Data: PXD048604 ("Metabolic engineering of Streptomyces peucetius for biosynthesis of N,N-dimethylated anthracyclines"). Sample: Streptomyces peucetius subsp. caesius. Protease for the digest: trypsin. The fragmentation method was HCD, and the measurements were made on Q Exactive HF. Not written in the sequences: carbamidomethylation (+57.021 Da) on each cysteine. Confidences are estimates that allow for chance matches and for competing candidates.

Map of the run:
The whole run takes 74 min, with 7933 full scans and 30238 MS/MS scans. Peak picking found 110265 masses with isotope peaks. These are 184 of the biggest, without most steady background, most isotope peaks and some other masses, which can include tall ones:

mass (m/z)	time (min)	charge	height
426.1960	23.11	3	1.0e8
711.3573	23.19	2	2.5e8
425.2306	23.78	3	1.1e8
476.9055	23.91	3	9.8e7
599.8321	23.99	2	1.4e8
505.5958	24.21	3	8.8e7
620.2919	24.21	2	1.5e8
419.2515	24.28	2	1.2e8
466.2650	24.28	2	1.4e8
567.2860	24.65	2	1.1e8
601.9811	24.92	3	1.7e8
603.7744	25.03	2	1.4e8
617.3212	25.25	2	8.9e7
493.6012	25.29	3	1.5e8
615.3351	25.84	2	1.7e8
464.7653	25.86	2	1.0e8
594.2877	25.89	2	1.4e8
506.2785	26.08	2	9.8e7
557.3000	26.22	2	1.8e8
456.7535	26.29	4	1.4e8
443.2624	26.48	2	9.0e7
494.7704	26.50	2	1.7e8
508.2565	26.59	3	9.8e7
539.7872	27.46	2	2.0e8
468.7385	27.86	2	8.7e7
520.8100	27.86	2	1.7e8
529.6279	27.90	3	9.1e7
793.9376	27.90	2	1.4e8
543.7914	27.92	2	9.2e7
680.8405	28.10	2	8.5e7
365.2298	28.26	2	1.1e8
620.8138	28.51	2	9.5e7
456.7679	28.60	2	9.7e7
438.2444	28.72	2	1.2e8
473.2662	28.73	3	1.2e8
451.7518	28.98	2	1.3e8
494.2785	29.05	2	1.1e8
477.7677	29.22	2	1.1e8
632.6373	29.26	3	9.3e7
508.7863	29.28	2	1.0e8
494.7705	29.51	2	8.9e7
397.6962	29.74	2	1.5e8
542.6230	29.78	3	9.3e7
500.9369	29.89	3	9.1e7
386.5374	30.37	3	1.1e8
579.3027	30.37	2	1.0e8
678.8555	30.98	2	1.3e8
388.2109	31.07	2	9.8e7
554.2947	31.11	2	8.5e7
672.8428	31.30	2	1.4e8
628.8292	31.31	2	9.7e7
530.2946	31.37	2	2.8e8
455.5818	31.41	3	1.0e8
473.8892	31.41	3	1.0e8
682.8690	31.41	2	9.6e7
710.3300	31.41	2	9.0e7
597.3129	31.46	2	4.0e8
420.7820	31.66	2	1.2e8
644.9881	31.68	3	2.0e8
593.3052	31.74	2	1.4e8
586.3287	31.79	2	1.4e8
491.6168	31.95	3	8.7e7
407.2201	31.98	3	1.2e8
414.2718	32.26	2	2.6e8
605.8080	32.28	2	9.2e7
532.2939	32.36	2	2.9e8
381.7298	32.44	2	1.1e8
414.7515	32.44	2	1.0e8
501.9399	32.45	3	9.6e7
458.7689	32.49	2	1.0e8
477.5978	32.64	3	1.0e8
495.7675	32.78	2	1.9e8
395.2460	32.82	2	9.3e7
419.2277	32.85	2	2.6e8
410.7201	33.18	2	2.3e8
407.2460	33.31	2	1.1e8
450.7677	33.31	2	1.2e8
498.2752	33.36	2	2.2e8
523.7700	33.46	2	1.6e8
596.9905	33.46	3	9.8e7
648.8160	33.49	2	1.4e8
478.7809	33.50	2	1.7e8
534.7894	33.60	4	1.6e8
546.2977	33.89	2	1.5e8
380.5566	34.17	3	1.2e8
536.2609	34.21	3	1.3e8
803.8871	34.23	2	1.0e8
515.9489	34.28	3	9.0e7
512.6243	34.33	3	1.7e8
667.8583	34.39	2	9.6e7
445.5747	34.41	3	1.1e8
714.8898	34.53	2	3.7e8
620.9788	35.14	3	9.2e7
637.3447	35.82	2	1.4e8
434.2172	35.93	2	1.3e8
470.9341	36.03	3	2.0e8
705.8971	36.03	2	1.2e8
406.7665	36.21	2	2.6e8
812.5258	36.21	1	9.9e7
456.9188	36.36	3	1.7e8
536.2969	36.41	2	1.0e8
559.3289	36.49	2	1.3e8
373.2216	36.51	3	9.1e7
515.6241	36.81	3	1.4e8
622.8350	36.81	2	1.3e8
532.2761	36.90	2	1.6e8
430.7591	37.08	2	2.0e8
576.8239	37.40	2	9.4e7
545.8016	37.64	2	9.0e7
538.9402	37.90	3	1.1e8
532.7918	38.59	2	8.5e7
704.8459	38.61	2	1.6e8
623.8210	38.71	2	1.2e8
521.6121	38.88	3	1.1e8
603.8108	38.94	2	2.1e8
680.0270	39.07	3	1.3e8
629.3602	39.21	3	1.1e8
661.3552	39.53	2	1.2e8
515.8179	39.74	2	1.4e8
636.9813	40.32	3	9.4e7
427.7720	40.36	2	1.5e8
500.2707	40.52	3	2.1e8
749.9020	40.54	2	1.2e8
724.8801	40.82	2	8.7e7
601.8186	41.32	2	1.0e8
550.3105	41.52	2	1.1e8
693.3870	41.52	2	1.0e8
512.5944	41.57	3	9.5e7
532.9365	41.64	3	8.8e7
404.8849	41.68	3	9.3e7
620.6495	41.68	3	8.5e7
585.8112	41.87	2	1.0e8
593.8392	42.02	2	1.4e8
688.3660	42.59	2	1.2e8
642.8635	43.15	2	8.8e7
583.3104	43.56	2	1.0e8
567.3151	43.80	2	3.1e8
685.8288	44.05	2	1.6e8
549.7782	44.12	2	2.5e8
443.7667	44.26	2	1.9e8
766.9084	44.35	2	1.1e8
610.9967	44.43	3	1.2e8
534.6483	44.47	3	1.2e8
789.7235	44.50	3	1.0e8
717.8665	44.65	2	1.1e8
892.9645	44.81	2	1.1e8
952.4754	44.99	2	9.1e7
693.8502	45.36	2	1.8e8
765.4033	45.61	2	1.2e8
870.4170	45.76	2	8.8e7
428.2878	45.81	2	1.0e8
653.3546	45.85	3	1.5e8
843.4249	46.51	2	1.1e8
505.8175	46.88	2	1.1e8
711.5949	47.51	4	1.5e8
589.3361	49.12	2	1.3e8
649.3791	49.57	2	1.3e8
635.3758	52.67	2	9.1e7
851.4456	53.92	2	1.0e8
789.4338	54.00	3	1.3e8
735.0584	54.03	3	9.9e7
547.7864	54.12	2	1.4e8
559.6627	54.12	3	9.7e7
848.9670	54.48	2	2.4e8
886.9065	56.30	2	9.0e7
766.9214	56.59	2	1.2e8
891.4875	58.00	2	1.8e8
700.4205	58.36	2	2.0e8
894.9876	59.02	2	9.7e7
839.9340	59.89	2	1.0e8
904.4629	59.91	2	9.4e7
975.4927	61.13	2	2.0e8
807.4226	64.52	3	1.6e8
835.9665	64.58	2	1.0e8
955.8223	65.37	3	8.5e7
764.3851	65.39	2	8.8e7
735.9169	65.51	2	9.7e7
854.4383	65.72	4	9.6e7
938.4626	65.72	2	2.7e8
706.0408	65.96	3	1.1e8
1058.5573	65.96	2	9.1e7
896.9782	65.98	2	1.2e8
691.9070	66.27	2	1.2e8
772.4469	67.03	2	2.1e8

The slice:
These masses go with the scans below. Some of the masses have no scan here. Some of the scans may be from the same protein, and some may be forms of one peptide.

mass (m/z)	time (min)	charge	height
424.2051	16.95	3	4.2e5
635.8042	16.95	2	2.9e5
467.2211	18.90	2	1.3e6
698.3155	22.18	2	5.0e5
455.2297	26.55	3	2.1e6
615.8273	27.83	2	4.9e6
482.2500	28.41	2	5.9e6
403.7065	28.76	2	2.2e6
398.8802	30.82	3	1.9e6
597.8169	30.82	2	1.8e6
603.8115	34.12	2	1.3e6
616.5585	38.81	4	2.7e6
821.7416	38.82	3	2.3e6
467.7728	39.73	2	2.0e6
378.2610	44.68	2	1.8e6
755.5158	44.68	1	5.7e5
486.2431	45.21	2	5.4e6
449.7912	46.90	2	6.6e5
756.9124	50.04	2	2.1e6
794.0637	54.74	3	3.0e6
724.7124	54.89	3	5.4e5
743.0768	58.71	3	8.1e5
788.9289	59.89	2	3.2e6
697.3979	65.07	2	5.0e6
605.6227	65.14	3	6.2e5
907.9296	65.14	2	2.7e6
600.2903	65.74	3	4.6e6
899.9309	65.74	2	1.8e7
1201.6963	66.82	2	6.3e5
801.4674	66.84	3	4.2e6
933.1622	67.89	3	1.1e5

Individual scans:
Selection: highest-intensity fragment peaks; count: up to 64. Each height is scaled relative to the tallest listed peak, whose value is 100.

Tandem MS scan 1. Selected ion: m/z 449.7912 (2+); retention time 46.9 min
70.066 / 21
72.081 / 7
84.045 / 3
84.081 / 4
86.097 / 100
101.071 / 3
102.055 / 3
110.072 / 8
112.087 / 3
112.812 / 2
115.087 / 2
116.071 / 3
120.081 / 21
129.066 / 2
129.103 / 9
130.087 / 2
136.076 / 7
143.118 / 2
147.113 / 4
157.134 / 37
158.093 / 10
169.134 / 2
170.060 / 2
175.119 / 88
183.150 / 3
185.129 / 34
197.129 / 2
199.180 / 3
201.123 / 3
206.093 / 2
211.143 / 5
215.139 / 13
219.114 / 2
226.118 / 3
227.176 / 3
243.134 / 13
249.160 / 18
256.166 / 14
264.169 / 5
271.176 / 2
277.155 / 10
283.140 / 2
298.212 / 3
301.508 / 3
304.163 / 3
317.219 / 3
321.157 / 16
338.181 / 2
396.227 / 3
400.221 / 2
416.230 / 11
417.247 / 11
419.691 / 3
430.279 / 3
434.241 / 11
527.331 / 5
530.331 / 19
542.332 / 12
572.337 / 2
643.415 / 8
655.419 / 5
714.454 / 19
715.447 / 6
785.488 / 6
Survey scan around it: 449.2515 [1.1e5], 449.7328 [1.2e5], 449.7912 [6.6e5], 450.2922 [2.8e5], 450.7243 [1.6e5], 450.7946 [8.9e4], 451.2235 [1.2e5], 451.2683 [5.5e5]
Interpreted peaks:
* 175.12 = y1 +R
* 304.16 = y2 +E
* 417.25 = y3 +L
* 530.33 = y4 +L
* 643.42 = y5 +L
* 714.45 = y6 +A
* 785.49 = y7 +A
* 185.13 = b2 +LA
* 256.17 = b3 +A
* 158.09 = y1-17
* 400.22 = y3-17
* 157.13 = a2
* 199.18 = internal LL-28
* 215.14 = internal LE-28
* 227.18 = internal LL
* 243.13 = internal LE
* 298.21 = internal ALL
* 84.05 = E-18 immonium
* 86.10 = L/I immonium
* 102.06 = E immonium
* 112.09 = R-17 immonium
Best candidate: LAALLLER (prob. 99%)

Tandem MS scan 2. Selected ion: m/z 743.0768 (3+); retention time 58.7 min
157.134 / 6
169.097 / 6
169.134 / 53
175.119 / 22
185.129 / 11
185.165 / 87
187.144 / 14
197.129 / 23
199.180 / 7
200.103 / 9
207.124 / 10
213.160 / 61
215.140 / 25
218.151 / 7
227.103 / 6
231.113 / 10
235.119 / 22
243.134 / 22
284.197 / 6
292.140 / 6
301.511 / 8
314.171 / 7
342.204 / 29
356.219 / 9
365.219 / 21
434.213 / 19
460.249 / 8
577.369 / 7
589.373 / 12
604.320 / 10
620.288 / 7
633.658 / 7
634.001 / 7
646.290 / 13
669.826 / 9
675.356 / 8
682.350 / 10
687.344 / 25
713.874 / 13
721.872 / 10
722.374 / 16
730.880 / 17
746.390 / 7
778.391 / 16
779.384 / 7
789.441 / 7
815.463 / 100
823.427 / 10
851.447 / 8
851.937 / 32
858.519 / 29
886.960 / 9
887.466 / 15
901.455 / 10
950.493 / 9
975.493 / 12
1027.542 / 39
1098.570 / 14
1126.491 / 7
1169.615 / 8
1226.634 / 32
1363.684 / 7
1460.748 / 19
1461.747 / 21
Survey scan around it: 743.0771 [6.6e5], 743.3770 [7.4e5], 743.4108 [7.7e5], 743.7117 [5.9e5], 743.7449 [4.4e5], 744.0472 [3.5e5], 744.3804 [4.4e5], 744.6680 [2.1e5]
Interpreted peaks:
* 175.12 = y1 +R
* 589.37 = y5
* 815.46 = y7 +PE
* 1027.54 = y9 +PD
* 1098.57 = y10 +A
* 1169.62 = y11 +A
* 1226.63 = y12 +G
* 1363.68 = y13 +H
* 682.35 = y13(2+)
* 1460.75 = y14 +P
* 730.88 = y14(2+)
* 851.45 = y17(2+) +AGL
* 886.96 = y18(2+) +A
* 213.16 = b2 +VL
* 342.20 = b3 +E
* 721.87 = y14-18(2+)
* 722.37 = y14-17(2+)
* 746.39 = b16-18(2+)
* 185.17 = a2
* 157.13 = internal LA-28
* 169.10 = internal AP
* 185.13 = internal LA
* 187.14 = internal TL-28
* 197.13 = internal TL-18
* 200.10 = internal AAG
* 207.12 = internal PH-28
* 215.14 = internal TL
* 227.10 = internal PE
* 235.12 = internal PH
* 243.13 = internal LE
* 292.14 = internal PHG
* 314.17 = internal ELA
* 356.22 = internal LEL
* 434.21 = internal PHGAA
* 887.47 = y18(2+) 13C
* 1461.75 = y14 13C
Best candidate: VLELAAGLPHGAAPDPETLLSR (prob. 99%)

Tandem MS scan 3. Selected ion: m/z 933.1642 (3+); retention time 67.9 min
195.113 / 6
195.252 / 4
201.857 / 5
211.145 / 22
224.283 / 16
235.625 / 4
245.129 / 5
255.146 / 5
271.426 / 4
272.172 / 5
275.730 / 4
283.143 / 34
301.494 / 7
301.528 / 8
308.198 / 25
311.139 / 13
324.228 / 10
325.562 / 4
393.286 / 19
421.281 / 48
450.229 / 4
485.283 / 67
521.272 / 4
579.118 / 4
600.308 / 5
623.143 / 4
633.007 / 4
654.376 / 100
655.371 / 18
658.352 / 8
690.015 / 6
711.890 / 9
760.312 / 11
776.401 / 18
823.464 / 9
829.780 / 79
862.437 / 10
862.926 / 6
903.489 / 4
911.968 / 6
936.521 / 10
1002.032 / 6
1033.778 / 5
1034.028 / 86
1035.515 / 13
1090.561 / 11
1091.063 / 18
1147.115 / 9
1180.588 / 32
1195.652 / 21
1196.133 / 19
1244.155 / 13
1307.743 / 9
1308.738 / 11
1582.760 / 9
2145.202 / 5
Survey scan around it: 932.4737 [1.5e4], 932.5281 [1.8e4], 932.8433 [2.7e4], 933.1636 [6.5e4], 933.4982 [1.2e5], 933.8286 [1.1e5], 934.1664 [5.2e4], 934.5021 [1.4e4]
Interpreted peaks:
* 272.17 = y2 +PR
* 485.28 = y5 +GGV
* 600.31 = y6 +D
* 1307.74 = y12
* 654.38 = y12(2+)
* 711.89 = y13(2+) +D
* 776.40 = y14(2+) +E
* 862.44 = y16(2+) +GD
* 911.97 = y17(2+) +V
* 1034.03 = y19(2+) +PF
* 1090.56 = y20(2+) +L
* 1147.12 = y21(2+) +L
* 1195.65 = y22(2+) +P
* 1244.16 = y23(2+) +P
* 829.78 = y23(3+)
* 311.14 = b2 +YF
* 255.15 = y2-17
* 1091.06 = b19-17(2+)
* 283.14 = a2
* 195.11 = internal PP
* 211.15 = internal PL
* 245.13 = internal FP
* 308.20 = internal PPL
* 324.23 = internal PLL
* 421.28 = internal PPLL
* 1308.74 = y12 13C
Best candidate: YFPPLLPFVGDEDPLRVLEDGGVPR (prob. 90%)

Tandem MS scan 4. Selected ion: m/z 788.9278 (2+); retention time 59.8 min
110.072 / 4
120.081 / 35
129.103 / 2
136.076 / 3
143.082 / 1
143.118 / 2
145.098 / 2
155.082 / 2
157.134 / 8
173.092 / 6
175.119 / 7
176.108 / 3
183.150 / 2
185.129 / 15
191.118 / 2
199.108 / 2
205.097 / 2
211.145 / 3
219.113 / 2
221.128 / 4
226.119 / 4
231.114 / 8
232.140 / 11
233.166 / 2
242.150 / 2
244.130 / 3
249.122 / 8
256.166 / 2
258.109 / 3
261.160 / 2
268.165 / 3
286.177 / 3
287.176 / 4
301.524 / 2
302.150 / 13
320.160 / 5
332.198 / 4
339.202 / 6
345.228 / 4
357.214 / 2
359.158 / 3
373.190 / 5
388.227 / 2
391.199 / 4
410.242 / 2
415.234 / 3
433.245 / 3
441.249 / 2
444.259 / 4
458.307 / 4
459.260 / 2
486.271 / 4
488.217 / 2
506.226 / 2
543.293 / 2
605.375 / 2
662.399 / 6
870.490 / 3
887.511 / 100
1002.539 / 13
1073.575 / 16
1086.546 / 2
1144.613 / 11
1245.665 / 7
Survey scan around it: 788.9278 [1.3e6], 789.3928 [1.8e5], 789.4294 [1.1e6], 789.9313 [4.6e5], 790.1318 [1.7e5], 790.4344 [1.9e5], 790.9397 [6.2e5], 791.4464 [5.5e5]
Interpreted peaks:
* 175.12 = y1 +R
* 232.14 = y2 +G
* 345.23 = y3 +I
* 458.31 = y4 +L
* 605.38 = y5 +F
* 662.40 = y6 +G
* 887.51 = y8 +PQ
* 444.26 = y8(2+)
* 1002.54 = y9 +D
* 1073.58 = y10 +A
* 1144.61 = y11 +A
* 1245.67 = y12 +T
* 185.13 = b2 +LA
* 332.20 = b3 +F
* 433.25 = b4 +T
* 870.49 = y8-17
* 415.23 = b4-18
* 486.27 = b5-18
* 157.13 = a2
* 143.08 = internal AA
* 145.10 = internal TA-28
* 155.08 = internal TA-18
* 173.09 = internal TA
* 191.12 = internal AF-28
* 205.10 = internal GF
* 219.11 = internal AF
* 221.13 = internal FT-28
* 226.12 = internal PQ
* 231.11 = internal FT-18
* 233.17 = internal FL-28
* 244.13 = internal TAA
* 249.12 = internal FT
* 258.11 = internal AAD
* 261.16 = internal FL
* 302.15 = internal AFT-18
* 320.16 = internal AFT
* 359.16 = internal TAAD
* 391.20 = internal AFTA
* 543.29 = internal PQGFL
* 120.08 = F immonium
Best candidate: LAFTAADPQGFLIGR (prob. 99%)

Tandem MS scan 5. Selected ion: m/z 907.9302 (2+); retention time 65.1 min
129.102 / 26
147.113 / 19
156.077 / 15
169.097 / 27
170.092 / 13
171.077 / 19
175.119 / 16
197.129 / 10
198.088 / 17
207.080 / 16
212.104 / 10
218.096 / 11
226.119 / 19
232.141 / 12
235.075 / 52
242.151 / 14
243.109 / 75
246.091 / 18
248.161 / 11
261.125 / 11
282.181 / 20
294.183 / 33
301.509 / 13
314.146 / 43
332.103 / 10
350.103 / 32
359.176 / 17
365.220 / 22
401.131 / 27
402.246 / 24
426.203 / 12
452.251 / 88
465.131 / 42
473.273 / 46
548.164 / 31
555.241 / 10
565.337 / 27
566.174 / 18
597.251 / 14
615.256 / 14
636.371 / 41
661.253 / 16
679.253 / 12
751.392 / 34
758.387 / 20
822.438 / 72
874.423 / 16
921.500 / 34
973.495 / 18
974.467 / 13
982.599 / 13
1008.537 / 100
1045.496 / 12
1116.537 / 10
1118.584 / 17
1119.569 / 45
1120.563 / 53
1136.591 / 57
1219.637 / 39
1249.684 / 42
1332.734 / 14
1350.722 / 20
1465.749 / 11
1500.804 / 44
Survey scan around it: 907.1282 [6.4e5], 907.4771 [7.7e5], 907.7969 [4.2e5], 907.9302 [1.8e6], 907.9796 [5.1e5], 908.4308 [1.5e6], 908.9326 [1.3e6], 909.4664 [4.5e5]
Interpreted peaks:
* 147.11 = y1 +K
* 294.18 = y2 +F
* 365.22 = y3 +A
* 452.25 = y4 +S
* 565.34 = y5 +I
* 636.37 = y6 +A
* 751.39 = y7 +D
* 822.44 = y8 +A
* 921.50 = y9 +V
* 1008.54 = y10 +S
* 1136.59 = y11 +Q
* 1249.68 = y12 +L
* 1350.72 = y13 +T
* 1465.75 = y14 +D
* 235.08 = b2 +M[+15.9949]S
* 350.10 = b3 +D
* 465.13 = b4 +D
* 566.17 = b5 +T
* 679.25 = b6 +L
* 129.10 = y1-18
* 1118.58 = y11-18
* 1119.57 = y11-17
* 1332.73 = y13-18
* 171.08 = b2-64
* 401.13 = b4-64
* 548.16 = b5-18
* 661.25 = b6-18
* 207.08 = a2
* 242.15 = internal LQ
* 1120.56 = y11-17 13C
Best candidate: M[+15.9949]SDDTLQSVADAISAFK (prob. 99%)

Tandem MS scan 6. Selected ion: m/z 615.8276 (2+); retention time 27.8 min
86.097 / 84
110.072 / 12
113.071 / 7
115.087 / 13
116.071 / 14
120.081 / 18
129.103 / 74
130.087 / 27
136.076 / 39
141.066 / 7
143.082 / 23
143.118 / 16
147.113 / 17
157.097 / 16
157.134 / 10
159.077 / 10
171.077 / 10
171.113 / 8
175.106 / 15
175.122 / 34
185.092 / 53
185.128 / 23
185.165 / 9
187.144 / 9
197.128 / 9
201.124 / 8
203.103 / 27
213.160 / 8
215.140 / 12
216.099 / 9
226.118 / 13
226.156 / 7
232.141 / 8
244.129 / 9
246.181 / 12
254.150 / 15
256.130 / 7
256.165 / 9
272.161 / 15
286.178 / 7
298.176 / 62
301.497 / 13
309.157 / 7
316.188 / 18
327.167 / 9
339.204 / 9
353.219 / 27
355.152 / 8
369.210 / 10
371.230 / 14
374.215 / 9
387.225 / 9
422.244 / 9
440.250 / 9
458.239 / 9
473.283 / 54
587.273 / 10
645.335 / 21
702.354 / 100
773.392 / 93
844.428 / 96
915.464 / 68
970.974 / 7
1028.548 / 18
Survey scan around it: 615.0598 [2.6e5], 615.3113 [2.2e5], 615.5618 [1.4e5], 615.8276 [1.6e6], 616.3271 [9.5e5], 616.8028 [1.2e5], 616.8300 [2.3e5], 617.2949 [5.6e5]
Interpreted peaks:
* 175.12 = y1 +R
* 374.22 = y4 +AGA
* 473.28 = y5 +V
* 645.34 = y7 +GD
* 702.35 = y8 +G
* 773.39 = y9 +A
* 844.43 = y10 +A
* 915.46 = y11 +A
* 458.24 = y11(2+)
* 1028.55 = y12 +L
* 203.10 = b2 +TT
* 316.19 = b3 +L
* 387.23 = b4 +A
* 185.09 = b2-18
* 298.18 = b3-18
* 369.21 = b4-18
* 440.25 = b5-18
* 175.11 = a2
* 115.09 = internal AA-28
* 143.08 = internal AA
* 143.12 = internal VA-28
* 157.13 = internal LA-28
* 171.11 = internal VA
* 185.13 = internal LA
* 187.14 = internal TL-28
* 197.13 = internal TL-18
* 215.14 = internal TL
* 256.17 = internal LAA
* 286.18 = internal TLA
* 86.10 = L/I immonium
Best candidate: TTLAAAGGDVAGAR (prob. 99%)

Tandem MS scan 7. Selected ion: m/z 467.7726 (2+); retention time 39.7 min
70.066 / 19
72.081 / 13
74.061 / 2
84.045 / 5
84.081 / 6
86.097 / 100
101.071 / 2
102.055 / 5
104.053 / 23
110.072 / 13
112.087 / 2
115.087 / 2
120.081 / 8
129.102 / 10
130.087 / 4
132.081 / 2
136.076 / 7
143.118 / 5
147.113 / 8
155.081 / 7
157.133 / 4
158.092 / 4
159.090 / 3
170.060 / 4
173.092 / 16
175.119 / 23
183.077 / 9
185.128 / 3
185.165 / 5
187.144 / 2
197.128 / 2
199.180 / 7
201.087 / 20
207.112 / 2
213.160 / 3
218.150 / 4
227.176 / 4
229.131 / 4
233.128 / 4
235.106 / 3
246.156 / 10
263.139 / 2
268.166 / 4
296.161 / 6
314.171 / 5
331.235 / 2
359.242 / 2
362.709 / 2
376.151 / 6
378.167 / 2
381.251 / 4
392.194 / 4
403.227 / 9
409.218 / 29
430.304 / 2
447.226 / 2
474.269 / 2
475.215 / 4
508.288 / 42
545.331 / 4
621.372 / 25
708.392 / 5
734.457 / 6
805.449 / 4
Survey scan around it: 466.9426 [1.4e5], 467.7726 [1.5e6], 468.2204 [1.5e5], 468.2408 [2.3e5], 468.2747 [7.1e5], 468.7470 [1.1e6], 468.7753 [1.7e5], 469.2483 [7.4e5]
Interpreted peaks:
* 175.12 = y1 +R
* 246.16 = y2 +A
* 409.22 = y3 +Y
* 508.29 = y4 +V
* 621.37 = y5 +L
* 734.46 = y6 +L
* 201.09 = b2 +EA
* 314.17 = b3 +L
* 158.09 = y1-17
* 229.13 = y2-17
* 392.19 = y3-17
* 183.08 = b2-18
* 296.16 = b3-18
* 102.06 = a1
* 173.09 = a2
* 157.13 = internal AL-28
* 185.13 = internal AL
* 185.17 = internal LV-28
* 199.18 = internal LL-28
* 207.11 = internal YA-28
* 213.16 = internal LV
* 227.18 = internal LL
* 235.11 = internal YA
* 263.14 = internal VY
* 72.08 = V immonium
* 84.05 = E-18 immonium
* 86.10 = L/I immonium
* 112.09 = R-17 immonium
* 136.08 = Y immonium
Best candidate: EALLVYAR (prob. 99%)
Apparently also in the isolation window: MPYDVLAK [z=2] - y1 147.11, y2 218.15, y3 331.24, y4 430.30, y5 545.33, y6 708.39, y7 805.45

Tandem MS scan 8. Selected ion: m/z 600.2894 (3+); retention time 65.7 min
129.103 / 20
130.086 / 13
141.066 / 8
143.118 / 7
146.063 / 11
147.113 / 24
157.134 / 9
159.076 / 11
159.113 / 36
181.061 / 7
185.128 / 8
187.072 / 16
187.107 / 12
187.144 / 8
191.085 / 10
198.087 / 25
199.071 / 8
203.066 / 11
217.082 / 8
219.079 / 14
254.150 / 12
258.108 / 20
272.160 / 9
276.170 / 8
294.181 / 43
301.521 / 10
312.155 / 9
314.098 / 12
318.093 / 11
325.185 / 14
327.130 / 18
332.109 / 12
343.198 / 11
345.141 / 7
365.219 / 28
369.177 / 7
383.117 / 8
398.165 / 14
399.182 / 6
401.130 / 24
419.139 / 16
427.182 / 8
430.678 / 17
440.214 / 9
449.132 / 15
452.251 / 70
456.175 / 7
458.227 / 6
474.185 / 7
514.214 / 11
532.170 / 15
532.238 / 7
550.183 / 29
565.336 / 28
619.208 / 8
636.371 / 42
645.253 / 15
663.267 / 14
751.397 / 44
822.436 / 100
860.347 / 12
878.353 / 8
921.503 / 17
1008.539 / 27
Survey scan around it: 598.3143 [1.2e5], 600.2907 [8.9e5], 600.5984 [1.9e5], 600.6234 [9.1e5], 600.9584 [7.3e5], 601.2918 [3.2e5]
Relative to scan 5, this peptide measures about 16.00 Da lighter. Shared peaks include that scan's y3, y4, y5, y6, y7, y8, y9 and y10. Shifted by that mass: scan 5's b2 to 219.08, b4 to 449.13, b5 to 550.18, b6 to 663.27.
Interpreted peaks:
* 147.11 = y1 +K
* 294.18 = y2 +F
* 365.22 = y3 +A
* 452.25 = y4 +S
* 565.34 = y5 +I
* 636.37 = y6 +A
* 751.40 = y7 +D
* 822.44 = y8 +A
* 921.50 = y9 +V
* 1008.54 = y10 +S
* 219.08 = b2 +MS
* 449.13 = b4 +DD
* 550.18 = b5 +T
* 663.27 = b6 +L
* 878.35 = b8 +QS
* 129.10 = y1-18
* 130.09 = y1-17
* 276.17 = y2-18
* 532.17 = b5-18
* 645.25 = b6-18
* 860.35 = b8-18
* 191.09 = a2
* 141.07 = internal SA-18
* 157.13 = internal AI-28
* 159.08 = internal SA
* 159.11 = internal SV-28
* 185.13 = internal AI
* 187.07 = internal AD
* 187.11 = internal SV
* 199.07 = internal DT-18
* 203.07 = internal SD
* 217.08 = internal DT
* 254.15 = internal AIS-18
* 258.11 = internal ADA
* 272.16 = internal AIS
* 314.10 = internal DDT-18
* 318.09 = internal SDD
* 325.19 = internal TLQ-18
* 332.11 = internal DDT
* 343.20 = internal TLQ
* 419.14 = internal SDDT
* 458.23 = internal DTLQ
Best candidate: MSDDTLQSVADAISAFK (prob. 99%)

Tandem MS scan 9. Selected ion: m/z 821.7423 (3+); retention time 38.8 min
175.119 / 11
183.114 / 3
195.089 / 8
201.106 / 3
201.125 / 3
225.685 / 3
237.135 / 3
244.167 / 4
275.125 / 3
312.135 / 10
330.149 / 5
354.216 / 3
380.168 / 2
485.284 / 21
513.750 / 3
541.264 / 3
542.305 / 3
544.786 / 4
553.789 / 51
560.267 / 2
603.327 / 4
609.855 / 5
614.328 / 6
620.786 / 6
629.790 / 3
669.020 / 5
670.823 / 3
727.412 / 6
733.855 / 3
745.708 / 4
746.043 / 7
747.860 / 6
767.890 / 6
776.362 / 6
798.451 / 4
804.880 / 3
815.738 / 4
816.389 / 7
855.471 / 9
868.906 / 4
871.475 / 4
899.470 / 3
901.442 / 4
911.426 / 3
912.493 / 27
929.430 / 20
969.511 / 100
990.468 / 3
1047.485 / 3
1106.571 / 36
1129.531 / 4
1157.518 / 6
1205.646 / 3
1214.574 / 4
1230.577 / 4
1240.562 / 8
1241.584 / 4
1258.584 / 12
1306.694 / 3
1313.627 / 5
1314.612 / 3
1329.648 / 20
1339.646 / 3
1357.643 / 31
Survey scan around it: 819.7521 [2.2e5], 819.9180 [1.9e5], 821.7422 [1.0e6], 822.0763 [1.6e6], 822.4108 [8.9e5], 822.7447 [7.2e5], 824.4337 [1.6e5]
Interpreted peaks:
* 175.12 = y1 +R
* 485.28 = y5
* 614.33 = y6 +E
* 727.41 = y7 +L
* 798.45 = y8 +A
* 855.47 = y9 +G
* 912.49 = y10 +G
* 969.51 = y11 +G
* 1106.57 = y12 +H
* 553.79 = y12(2+)
* 1205.65 = y13 +V
* 603.33 = y13(2+)
* 1306.69 = y14 +T
* 767.89 = y16(2+) +PM
* 745.71 = y23(3+)
* 929.43 = b9
* 513.75 = b10(2+) +P
* 1157.52 = b11 +M
* 1258.58 = b12 +T
* 629.79 = b12(2+)
* 1357.64 = b13 +V
* 747.86 = b14(2+) +H
* 776.36 = b15(2+) +G
* 804.88 = b16(2+) +G
* 868.91 = b18(2+) +GA
* 354.22 = y3-17
* 544.79 = y12-18(2+)
* 911.43 = b9-18
* 1240.56 = b12-18
* 620.79 = b12-18(2+)
* 1339.65 = b13-18
* 670.82 = b13-17(2+)
* 201.13 = a2
* 901.44 = a9
* 1129.53 = a11
* 1230.58 = a12
* 1329.65 = a13
* 815.74 = precursor-18(3+)
* 195.09 = internal HG
* 237.14 = internal VH
* 330.15 = internal PMT
* 746.04 = y23(3+) 13C
Best candidate: IDDDGRGSLPMTVHGGGALEGGPVR (prob. 99%)

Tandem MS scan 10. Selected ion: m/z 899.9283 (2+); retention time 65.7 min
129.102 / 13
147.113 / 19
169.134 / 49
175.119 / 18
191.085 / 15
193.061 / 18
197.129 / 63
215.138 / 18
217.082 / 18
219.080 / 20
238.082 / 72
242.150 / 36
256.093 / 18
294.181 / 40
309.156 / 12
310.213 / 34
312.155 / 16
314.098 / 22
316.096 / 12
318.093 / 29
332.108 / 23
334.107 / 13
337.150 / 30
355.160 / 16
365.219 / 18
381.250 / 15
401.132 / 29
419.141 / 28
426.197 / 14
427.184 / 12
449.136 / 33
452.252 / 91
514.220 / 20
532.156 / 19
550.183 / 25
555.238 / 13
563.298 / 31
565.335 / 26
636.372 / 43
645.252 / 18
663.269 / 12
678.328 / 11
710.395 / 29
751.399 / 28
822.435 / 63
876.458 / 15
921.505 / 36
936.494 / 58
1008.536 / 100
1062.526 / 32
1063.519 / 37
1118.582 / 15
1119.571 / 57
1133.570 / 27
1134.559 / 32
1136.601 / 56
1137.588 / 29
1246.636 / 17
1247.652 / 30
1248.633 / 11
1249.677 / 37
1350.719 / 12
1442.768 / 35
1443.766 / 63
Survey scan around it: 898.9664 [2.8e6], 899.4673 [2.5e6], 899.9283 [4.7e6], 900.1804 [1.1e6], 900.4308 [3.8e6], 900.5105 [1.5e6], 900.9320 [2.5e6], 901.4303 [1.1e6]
Same neutral mass as scan 8, at another charge and at about the same time. The peaks in common include scan 8's y3, y4, y5, y6, y7, y8, y9 and y10.
Interpreted peaks:
* 147.11 = y1 +K
* 294.18 = y2 +F
* 365.22 = y3 +A
* 452.25 = y4 +S
* 565.34 = y5 +I
* 636.37 = y6 +A
* 751.40 = y7 +D
* 822.44 = y8 +A
* 921.51 = y9 +V
* 1008.54 = y10 +S
* 1136.60 = y11 +Q
* 1249.68 = y12 +L
* 1350.72 = y13 +T
* 219.08 = b2 +MS
* 334.11 = b3 +D
* 449.14 = b4 +D
* 550.18 = b5 +T
* 663.27 = b6 +L
* 129.10 = y1-18
* 1118.58 = y11-18
* 1119.57 = y11-17
* 316.10 = b3-18
* 645.25 = b6-18
* 191.09 = a2
* 197.13 = internal TL-18
* 215.14 = internal TL
* 217.08 = internal DT
* 242.15 = internal LQ
* 314.10 = internal DDT-18
* 318.09 = internal SDD
* 332.11 = internal DDT
* 419.14 = internal SDDT
Best candidate: MSDDTLQSVADAISAFK (prob. 99%)

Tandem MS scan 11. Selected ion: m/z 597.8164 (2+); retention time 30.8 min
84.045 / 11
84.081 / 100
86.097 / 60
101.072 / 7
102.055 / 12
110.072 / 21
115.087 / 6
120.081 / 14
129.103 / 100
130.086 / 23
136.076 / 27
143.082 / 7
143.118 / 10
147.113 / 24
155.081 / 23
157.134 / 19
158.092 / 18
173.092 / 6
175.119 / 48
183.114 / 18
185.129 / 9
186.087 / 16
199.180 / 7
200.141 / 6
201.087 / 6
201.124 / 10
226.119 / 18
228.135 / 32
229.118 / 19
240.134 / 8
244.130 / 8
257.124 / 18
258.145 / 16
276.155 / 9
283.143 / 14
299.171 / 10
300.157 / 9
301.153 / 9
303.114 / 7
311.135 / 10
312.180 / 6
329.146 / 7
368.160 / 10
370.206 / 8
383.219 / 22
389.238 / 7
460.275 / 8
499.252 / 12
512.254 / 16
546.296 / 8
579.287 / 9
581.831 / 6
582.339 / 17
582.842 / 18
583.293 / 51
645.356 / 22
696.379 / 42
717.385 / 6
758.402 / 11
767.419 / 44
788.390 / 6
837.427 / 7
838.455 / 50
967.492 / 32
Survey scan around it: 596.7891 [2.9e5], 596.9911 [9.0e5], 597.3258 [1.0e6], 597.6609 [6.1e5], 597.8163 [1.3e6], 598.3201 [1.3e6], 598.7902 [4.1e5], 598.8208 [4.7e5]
Interpreted peaks:
* 175.12 = y1 +R
* 312.18 = y2 +H
* 383.22 = y3 +A
* 512.25 = y4 +E
* 583.29 = y5 +A
* 696.38 = y6 +I
* 767.42 = y7 +A
* 838.46 = y8 +A
* 967.49 = y9 +E
* 228.14 = b3 +GAV
* 499.25 = b6 +EAA
* 158.09 = y1-17
* 101.07 = a2
* 200.14 = a3
* 300.16 = internal AVE
* 84.05 = E-18 immonium
* 86.10 = L/I immonium
* 102.06 = E immonium
* 110.07 = H immonium
Best candidate: GAVEAAIAEAHR (prob. 99%)

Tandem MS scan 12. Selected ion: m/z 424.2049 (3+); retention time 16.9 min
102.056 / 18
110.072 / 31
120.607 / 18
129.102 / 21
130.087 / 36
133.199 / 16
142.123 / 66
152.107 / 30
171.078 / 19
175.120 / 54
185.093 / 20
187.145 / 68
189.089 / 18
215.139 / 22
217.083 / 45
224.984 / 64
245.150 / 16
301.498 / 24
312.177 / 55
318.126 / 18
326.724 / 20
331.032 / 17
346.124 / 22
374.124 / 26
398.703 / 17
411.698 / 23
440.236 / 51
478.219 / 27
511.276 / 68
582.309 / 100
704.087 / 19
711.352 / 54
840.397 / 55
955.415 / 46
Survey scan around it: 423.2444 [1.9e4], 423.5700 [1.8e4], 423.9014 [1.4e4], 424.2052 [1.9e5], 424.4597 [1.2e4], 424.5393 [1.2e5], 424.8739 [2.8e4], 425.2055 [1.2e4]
Interpreted peaks:
* 175.12 = y1 +R
* 312.18 = y2 +H
* 440.24 = y3 +Q
* 511.28 = y4 +A
* 582.31 = y5 +A
* 711.35 = y6 +E
* 840.40 = y7 +E
* 955.42 = y8 +D
* 478.22 = y8(2+)
* 215.14 = b2 +LT
* 411.70 = y7-18(2+)
* 187.15 = a2
* 189.09 = internal TD-28
* 217.08 = internal TD
* 346.12 = internal TDE
* 102.06 = E immonium
* 110.07 = H immonium
Best candidate: LTTDEEAAQHR (prob. 98%)

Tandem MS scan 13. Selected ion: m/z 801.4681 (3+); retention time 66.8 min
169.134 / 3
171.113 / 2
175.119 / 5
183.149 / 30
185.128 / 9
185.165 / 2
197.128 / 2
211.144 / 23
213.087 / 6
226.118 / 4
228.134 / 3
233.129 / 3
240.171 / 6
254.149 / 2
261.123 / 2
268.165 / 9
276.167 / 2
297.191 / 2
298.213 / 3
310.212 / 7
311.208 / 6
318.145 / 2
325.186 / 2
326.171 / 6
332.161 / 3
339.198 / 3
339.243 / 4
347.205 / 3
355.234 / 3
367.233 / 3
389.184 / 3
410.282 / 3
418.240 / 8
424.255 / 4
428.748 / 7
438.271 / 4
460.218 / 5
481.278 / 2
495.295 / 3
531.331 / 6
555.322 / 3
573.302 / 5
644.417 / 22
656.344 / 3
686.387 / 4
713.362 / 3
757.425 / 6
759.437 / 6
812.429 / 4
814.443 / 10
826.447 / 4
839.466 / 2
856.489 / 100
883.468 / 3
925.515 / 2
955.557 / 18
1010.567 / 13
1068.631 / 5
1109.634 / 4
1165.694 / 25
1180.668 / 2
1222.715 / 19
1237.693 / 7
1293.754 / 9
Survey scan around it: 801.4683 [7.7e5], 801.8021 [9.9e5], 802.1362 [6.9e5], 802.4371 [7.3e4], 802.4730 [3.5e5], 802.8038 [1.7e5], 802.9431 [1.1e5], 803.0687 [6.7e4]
Interpreted peaks:
* 175.12 = y1 +R
* 276.17 = y2 +T
* 347.21 = y3 +A
* 418.24 = y4 +A
* 759.44 = y7 +DLL
* 856.49 = y8 +P
* 428.75 = y8(2+)
* 955.56 = y9 +V
* 1165.69 = y11 +PI
* 1222.72 = y12 +G
* 1293.75 = y13 +A
* 185.13 = b2 +AL
* 298.21 = b3 +I
* 355.23 = b4 +G
* 686.39 = b7 +PYA
* 757.43 = b8 +A
* 814.44 = b9 +G
* 1010.57 = b11 +PV
* 1109.63 = b12 +V
* 1180.67 = b13 +A
* 1237.69 = b14 +G
* 839.47 = y8-17
* 169.13 = internal PV-28
* 171.11 = internal IG
* 183.15 = internal PI-28
* 197.13 = internal PV
* 211.14 = internal PI
* 213.09 = internal PD
* 226.12 = internal AGP
* 228.13 = internal VAG
* 233.13 = internal PY-28
* 254.15 = internal GPV
* 261.12 = internal PY
* 268.17 = internal IGP
* 310.21 = internal PIV
* 318.15 = internal GPY
* 325.19 = internal AGPV
* 326.17 = internal PDL
* 332.16 = internal PYA
* 367.23 = internal PVVA
* 389.18 = internal GPYA
* 424.26 = internal PVVAG
* 460.22 = internal PYAAG
Best candidate: ALIGPYAAGPVVAGPIVPDLLAATR (prob. 99%)

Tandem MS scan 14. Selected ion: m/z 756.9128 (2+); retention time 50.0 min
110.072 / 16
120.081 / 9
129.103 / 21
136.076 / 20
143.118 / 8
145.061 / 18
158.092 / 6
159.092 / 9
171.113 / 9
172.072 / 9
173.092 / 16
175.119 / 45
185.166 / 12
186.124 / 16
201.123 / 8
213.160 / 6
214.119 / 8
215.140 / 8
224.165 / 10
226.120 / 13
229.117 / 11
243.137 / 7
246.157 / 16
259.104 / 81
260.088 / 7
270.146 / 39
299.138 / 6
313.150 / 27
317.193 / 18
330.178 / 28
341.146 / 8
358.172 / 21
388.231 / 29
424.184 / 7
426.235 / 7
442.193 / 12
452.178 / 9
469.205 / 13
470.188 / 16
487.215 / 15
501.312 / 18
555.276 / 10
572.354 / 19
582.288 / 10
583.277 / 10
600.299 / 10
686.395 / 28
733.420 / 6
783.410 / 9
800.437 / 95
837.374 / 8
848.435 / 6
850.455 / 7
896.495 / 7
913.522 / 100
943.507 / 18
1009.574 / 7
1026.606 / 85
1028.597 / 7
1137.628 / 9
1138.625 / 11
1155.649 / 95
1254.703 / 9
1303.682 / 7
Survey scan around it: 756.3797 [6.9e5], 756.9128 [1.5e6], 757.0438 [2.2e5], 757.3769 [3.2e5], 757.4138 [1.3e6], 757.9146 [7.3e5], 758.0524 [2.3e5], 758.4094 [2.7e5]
Interpreted peaks:
* 175.12 = y1 +R
* 246.16 = y2 +A
* 317.19 = y3 +A
* 388.23 = y4 +A
* 501.31 = y5 +L
* 572.35 = y6 +A
* 686.40 = y7 +N
* 800.44 = y8 +N
* 913.52 = y9 +L
* 1026.61 = y10 +L
* 1155.65 = y11 +E
* 145.06 = b2 +SG
* 259.10 = b3 +N
* 358.17 = b4 +V
* 487.22 = b5 +E
* 600.30 = b6 +L
* 158.09 = y1-17
* 783.41 = y8-17
* 896.50 = y9-17
* 1009.57 = y10-17
* 1137.63 = y11-18
* 1138.63 = y11-17
* 341.15 = b4-17
* 469.21 = b5-18
* 470.19 = b5-17
* 582.29 = b6-18
* 583.28 = b6-17
* 330.18 = a4
* 172.07 = internal GN
* 186.12 = internal NV-28
* 201.12 = internal VE-28
* 214.12 = internal NV
* 229.12 = internal VE
Best candidate: SGNVELLNNALAAAR (prob. 99%)

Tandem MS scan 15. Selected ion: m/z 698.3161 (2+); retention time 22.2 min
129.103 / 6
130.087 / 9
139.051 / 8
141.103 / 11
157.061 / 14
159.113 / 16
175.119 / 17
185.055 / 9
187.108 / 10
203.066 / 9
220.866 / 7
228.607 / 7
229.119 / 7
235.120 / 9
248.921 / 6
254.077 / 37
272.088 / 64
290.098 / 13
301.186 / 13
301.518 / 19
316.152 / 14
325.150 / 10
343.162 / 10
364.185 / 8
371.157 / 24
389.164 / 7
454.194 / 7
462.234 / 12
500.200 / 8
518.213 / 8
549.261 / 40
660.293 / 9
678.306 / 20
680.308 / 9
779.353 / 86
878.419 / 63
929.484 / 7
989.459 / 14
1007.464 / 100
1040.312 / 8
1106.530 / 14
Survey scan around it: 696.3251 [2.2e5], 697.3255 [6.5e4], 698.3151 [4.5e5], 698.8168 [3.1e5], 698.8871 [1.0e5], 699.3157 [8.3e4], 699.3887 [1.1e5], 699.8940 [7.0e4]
Interpreted peaks:
* 175.12 = y1 +R
* 462.23 = y4 +GTE
* 549.26 = y5 +S
* 678.31 = y6 +E
* 779.35 = y7 +T
* 878.42 = y8 +V
* 1007.46 = y9 +E
* 1106.53 = y10 +V
* 203.07 = b2 +N[+0.9840]S
* 290.10 = b3 +S
* 389.16 = b4 +V
* 518.21 = b5 +E
* 660.29 = y6-18
* 989.46 = y9-18
* 185.06 = b2-18
* 272.09 = b3-18
* 371.16 = b4-18
* 500.20 = b5-18
* 159.11 = internal SV-28
* 187.11 = internal SV
* 229.12 = internal VE
* 316.15 = internal SVE
Best candidate: N[+0.9840]SSVEVTESGTER (prob. 99%)

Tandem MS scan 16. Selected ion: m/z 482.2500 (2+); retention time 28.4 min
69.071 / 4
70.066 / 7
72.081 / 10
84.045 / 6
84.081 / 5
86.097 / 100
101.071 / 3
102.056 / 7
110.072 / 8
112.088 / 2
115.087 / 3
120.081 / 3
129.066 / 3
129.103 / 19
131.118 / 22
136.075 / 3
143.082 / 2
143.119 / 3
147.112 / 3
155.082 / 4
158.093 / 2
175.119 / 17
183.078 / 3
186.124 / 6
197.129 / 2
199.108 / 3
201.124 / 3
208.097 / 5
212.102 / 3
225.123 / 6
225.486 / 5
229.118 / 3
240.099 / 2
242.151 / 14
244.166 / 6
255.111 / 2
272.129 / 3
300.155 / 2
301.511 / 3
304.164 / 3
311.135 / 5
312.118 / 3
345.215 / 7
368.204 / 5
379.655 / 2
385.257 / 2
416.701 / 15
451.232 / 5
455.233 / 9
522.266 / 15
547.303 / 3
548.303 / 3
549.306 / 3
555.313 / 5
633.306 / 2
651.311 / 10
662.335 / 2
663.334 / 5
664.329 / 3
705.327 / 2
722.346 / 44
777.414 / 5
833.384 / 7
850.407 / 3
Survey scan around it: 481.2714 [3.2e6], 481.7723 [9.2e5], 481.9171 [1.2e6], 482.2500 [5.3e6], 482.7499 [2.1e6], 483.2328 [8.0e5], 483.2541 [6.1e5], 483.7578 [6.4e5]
Interpreted peaks:
* 175.12 = y1 +R
* 304.16 = y2 +E
* 451.23 = y3 +F
* 522.27 = y4 +A
* 651.31 = y5 +E
* 722.35 = y6 +A
* 850.41 = y7 +Q
* 242.15 = b2 +IQ
* 158.09 = y1-17
* 633.31 = y5-18
* 705.33 = y6-17
* 833.38 = y7-17
* 416.70 = y7-18(2+)
* 225.12 = b2-17
* 84.05 = E-18 immonium
* 86.10 = L/I immonium
* 101.07 = Q immonium
* 102.06 = E immonium
* 112.09 = R-17 immonium
* 120.08 = F immonium
Best candidate: IQAEAFER (prob. 99%)

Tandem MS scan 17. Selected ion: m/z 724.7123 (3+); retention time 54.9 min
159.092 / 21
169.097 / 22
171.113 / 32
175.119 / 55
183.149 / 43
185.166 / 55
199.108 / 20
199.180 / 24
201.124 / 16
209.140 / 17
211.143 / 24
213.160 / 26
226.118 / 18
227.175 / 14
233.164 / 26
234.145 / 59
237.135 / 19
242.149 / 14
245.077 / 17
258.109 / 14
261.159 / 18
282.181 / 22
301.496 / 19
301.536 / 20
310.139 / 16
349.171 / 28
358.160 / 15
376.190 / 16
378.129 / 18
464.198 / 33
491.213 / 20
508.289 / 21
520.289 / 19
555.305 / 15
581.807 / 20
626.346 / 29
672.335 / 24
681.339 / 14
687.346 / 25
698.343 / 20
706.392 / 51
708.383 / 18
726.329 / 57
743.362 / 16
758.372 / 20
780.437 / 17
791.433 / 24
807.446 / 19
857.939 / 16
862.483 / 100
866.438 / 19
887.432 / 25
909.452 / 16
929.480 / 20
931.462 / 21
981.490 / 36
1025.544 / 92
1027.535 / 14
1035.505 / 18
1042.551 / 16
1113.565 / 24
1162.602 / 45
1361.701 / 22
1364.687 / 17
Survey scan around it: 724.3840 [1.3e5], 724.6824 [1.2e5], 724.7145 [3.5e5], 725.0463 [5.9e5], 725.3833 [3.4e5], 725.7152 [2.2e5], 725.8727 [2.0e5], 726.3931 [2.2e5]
Interpreted peaks:
* 175.12 = y1 +R
* 520.29 = y4 +LTM
* 706.39 = y6 +SV
* 862.48 = y8 +GV
* 1025.54 = y9 +Y
* 1162.60 = y10 +H
* 581.81 = y10(2+)
* 1361.70 = y12 +AQ
* 866.44 = y15(2+) +EQL
* 981.49 = y17(2+) +TE
* 211.14 = b2 +LP
* 698.34 = b6
* 857.94 = y15-17(2+)
* 183.15 = a2
Best candidate: LPTEEQLAQHYGVSVLTMR (prob. 99%)

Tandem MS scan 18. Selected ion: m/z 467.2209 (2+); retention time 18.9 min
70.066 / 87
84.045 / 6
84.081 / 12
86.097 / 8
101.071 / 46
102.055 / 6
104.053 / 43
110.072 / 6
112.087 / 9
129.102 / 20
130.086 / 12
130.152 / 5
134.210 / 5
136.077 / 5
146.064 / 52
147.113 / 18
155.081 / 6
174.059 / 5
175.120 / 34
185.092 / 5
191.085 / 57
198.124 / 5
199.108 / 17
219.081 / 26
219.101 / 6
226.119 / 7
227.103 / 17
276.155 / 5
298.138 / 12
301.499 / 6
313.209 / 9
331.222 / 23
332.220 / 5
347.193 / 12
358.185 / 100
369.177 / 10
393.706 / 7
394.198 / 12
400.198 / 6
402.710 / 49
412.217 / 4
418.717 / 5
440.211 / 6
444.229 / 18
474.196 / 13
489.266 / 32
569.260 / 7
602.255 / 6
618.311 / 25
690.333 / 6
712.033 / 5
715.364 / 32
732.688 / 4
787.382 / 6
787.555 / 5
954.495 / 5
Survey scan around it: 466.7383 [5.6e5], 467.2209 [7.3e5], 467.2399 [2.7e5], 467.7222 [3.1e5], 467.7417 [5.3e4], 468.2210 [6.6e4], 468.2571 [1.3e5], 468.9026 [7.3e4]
Interpreted peaks:
* 147.11 = y1 +K
* 276.16 = y2 +E
* 347.19 = y3 +A
* 489.27 = y5 +AA
* 618.31 = y6 +E
* 715.36 = y7 +P
* 358.19 = y7(2+)
* 219.08 = b2 +MS
* 129.10 = y1-18
* 130.09 = y1-17
* 191.09 = a2
* 185.09 = internal SP
* 199.11 = internal PE-28
* 227.10 = internal PE
* 298.14 = internal PEA
* 369.18 = internal PEAA
* 440.21 = internal PEAAA
* 569.26 = internal PEAAAE
* 70.07 = P immonium
* 84.05 = E-18 immonium
* 84.08 = K-17 immonium
* 102.06 = E immonium
* 104.05 = M immonium
Best candidate: MSPEAAAEK (prob. 99%)

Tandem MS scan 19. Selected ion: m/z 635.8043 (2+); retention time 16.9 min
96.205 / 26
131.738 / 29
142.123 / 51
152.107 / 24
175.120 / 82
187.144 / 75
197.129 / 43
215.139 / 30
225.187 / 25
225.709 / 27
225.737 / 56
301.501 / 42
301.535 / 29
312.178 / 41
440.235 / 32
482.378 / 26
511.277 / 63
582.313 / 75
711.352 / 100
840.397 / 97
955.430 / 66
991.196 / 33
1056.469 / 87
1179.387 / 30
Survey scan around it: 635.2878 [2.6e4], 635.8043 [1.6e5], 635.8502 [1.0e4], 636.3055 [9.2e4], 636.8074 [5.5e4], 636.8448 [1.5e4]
Same neutral mass as scan 12, at another charge and at about the same time. Recurring here: that scan's y1, y2, y3, y4, y5, y6, y7 and y8.
Interpreted peaks:
* 175.12 = y1 +R
* 312.18 = y2 +H
* 440.24 = y3 +Q
* 511.28 = y4 +A
* 582.31 = y5 +A
* 711.35 = y6 +E
* 840.40 = y7 +E
* 955.43 = y8 +D
* 1056.47 = y9 +T
* 215.14 = b2 +LT
* 197.13 = b2-18
* 187.14 = a2
Best candidate: LTTDEEAAQHR (prob. 99%)

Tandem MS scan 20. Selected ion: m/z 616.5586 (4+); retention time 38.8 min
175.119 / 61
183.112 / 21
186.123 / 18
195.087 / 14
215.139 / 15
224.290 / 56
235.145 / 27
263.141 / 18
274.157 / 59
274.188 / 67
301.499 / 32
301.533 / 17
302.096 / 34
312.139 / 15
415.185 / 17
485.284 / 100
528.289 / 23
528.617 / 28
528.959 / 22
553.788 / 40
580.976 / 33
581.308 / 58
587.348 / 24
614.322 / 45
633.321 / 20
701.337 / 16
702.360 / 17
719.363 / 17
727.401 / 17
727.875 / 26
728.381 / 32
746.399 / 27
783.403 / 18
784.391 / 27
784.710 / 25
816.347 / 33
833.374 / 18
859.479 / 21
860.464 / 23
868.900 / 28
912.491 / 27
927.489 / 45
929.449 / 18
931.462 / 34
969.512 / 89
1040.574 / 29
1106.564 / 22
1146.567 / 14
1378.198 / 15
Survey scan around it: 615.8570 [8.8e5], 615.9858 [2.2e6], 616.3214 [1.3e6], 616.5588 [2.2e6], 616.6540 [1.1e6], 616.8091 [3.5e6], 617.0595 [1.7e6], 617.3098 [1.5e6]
The same neutral mass as scan 9, at another charge and at about the same time. Recurring here: scan 9's y1, y5, y6, y7, y10, y11, y12 and y12(2+).
Interpreted peaks:
* 175.12 = y1 +R
* 274.19 = y2 +V
* 186.12 = y3(2+) +P
* 485.28 = y5 +GG
* 614.32 = y6 +E
* 727.40 = y7 +L
* 912.49 = y10 +GGA
* 969.51 = y11 +G
* 1106.56 = y12 +H
* 553.79 = y12(2+)
* 719.36 = y15(2+) +MTV
* 816.35 = b8
* 929.45 = b9 +L
* 833.37 = b17(2+)
* 868.90 = b18(2+) +A
* 195.09 = internal HG
Best candidate: IDDDGRGSLPMTVHGGGALEGGPVR (prob. 99%)

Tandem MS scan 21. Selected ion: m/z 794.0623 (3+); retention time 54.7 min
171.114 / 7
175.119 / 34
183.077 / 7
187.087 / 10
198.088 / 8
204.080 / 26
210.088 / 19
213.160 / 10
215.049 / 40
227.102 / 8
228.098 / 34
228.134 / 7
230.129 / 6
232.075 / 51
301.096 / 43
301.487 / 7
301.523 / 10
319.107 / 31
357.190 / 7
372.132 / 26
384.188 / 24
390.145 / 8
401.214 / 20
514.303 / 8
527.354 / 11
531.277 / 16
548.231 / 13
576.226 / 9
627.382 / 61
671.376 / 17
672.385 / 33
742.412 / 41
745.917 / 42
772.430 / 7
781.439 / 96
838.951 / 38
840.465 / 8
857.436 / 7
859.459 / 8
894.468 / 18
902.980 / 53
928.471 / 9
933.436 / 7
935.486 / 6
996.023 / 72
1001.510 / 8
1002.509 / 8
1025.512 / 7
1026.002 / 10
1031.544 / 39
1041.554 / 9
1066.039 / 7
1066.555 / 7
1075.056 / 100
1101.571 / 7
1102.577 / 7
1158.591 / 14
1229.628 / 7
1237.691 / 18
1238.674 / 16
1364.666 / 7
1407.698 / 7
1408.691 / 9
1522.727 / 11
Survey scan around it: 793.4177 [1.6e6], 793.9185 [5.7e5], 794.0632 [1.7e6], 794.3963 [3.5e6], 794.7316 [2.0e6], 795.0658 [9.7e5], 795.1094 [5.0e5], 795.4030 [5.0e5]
Interpreted peaks:
* 175.12 = y1 +R
* 401.21 = y3 +PE
* 514.30 = y4 +L
* 627.38 = y5 +L
* 742.41 = y6 +D
* 857.44 = y7 +D
* 928.47 = y8 +A
* 1041.55 = y9 +L
* 1237.69 = y11 +PV
* 745.92 = y13(2+) +PR
* 781.44 = y14(2+) +A
* 838.95 = y15(2+) +D
* 902.98 = y16(2+) +Q
* 996.02 = y17(2+) +W
* 1031.54 = y18(2+) +A
* 1075.06 = y19(2+) +S
* 232.08 = b2 +AC
* 319.11 = b3 +S
* 390.15 = b4 +A
* 576.23 = b5 +W
* 384.19 = y3-17
* 772.43 = y14-18(2+)
* 894.47 = y16-17(2+)
* 1066.04 = y19-18(2+)
* 1066.56 = y19-17(2+)
* 301.10 = b3-18
* 372.13 = b4-18
* 204.08 = a2
* 548.23 = a5
* 213.16 = internal VL
* 227.10 = internal PE
Best candidate: ACSAWQDAPRPVLADDLLPER (prob. 99%)

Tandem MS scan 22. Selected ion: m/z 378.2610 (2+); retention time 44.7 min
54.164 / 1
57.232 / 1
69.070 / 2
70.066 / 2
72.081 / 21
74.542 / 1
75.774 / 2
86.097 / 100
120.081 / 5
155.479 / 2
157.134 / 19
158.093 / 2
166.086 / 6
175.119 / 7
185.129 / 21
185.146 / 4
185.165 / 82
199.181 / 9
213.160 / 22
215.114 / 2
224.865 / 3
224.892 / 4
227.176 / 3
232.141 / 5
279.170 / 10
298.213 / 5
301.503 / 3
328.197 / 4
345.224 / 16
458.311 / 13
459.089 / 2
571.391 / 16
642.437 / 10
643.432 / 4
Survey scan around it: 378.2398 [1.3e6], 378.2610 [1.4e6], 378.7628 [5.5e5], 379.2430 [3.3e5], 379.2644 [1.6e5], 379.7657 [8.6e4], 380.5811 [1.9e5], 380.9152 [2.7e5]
Interpreted peaks:
* 175.12 = y1 +R
* 232.14 = y2 +G
* 345.22 = y3 +L
* 458.31 = y4 +I
* 571.39 = y5 +L
* 185.13 = b2 +IA
* 298.21 = b3 +L
* 158.09 = y1-17
* 215.11 = y2-17
* 328.20 = y3-17
* 157.13 = a2
* 199.18 = internal LI-28
* 227.18 = internal LI
* 86.10 = L/I immonium
Best candidate: IALILGR (prob. 98%)

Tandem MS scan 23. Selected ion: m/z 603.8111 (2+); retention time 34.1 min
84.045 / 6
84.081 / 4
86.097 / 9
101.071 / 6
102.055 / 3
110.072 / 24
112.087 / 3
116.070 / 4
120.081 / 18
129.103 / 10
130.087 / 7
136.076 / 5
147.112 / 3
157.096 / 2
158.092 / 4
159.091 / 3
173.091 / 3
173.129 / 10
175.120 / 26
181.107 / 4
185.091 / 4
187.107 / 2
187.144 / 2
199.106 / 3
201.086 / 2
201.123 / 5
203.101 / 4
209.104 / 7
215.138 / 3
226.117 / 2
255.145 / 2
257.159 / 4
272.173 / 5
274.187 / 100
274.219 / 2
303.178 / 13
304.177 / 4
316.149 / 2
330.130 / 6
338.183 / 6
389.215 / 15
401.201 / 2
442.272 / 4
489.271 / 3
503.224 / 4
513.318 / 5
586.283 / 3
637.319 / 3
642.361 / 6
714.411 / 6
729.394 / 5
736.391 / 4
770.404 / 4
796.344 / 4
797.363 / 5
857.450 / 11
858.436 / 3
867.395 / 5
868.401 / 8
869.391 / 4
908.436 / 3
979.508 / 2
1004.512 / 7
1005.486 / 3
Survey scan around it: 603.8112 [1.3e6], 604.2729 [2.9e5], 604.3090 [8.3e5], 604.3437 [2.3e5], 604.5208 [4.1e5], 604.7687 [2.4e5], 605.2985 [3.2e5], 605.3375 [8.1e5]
Interpreted peaks:
* 175.12 = y1 +R
* 272.17 = y2 +P
* 442.27 = y4 +GL
* 513.32 = y5 +A
* 257.16 = y5(2+)
* 642.36 = y6 +E
* 770.40 = y7 +Q
* 857.45 = y8 +S
* 1004.51 = y9 +F
* 203.10 = b2 +TT
* 158.09 = y1-17
* 255.15 = y2-17
* 185.09 = b2-18
* 84.05 = E-18 immonium
* 86.10 = L/I immonium
* 101.07 = Q immonium
* 102.06 = E immonium
* 112.09 = R-17 immonium
* 120.08 = F immonium
Best candidate: TTFSQEAGLPR (prob. 99%)

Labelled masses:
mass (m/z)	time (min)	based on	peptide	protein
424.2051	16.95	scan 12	LTTDEEAAQHR	-
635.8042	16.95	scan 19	LTTDEEAAQHR	-
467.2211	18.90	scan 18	MSPEAAAEK	-
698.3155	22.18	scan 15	N[+0.9840]SSVEVTESGTER	-
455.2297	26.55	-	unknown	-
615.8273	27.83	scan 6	TTLAAAGGDVAGAR	-
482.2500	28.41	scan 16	IQAEAFER	-
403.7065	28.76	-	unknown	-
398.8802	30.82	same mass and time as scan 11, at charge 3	GAVEAAIAEAHR	-
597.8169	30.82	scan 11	GAVEAAIAEAHR	-
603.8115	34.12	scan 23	TTFSQEAGLPR	-
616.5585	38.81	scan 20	IDDDGRGSLPMTVHGGGALEGGPVR	-
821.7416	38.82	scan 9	IDDDGRGSLPMTVHGGGALEGGPVR	-
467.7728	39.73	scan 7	EALLVYAR	Helix-turn-helix domain-containing protein (A0ABY6I4N4)
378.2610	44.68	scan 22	IALILGR	Helix-turn-helix domain-containing protein (A0ABY6I4N4)
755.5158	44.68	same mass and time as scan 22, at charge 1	IALILGR	Helix-turn-helix domain-containing protein (A0ABY6I4N4)
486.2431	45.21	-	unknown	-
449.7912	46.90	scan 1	LAALLLER	-
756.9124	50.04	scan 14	SGNVELLNNALAAAR	-
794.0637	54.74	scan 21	ACSAWQDAPRPVLADDLLPER	Helix-turn-helix domain-containing protein (A0ABY6I4N4)
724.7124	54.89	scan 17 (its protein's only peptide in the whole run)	LPTEEQLAQHYGVSVLTMR	GntR family transcriptional regulator (A0ABY6I2S7) (rests on one peptide)
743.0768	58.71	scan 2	VLELAAGLPHGAAPDPETLLSR	-
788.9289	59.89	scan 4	LAFTAADPQGFLIGR	-
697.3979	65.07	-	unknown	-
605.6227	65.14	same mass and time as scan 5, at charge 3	M[+15.9949]SDDTLQSVADAISAFK	-
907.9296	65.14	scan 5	M[+15.9949]SDDTLQSVADAISAFK	-
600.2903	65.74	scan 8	MSDDTLQSVADAISAFK	-
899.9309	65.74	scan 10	MSDDTLQSVADAISAFK	-
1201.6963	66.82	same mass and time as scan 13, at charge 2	ALIGPYAAGPVVAGPIVPDLLAATR	Helix-turn-helix domain-containing protein (A0ABY6I4N4)
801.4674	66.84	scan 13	ALIGPYAAGPVVAGPIVPDLLAATR	Helix-turn-helix domain-containing protein (A0ABY6I4N4)
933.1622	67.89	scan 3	YFPPLLPFVGDEDPLRVLEDGGVPR	-

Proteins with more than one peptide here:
- Scans 7, 13, 21 and 22: 4 peptides of Helix-turn-helix domain-containing protein (OGH68_10875, A0ABY6I4N4). These scans cover residues 126-133, 244-268, 279-299 and 380-386 of its 394 residues.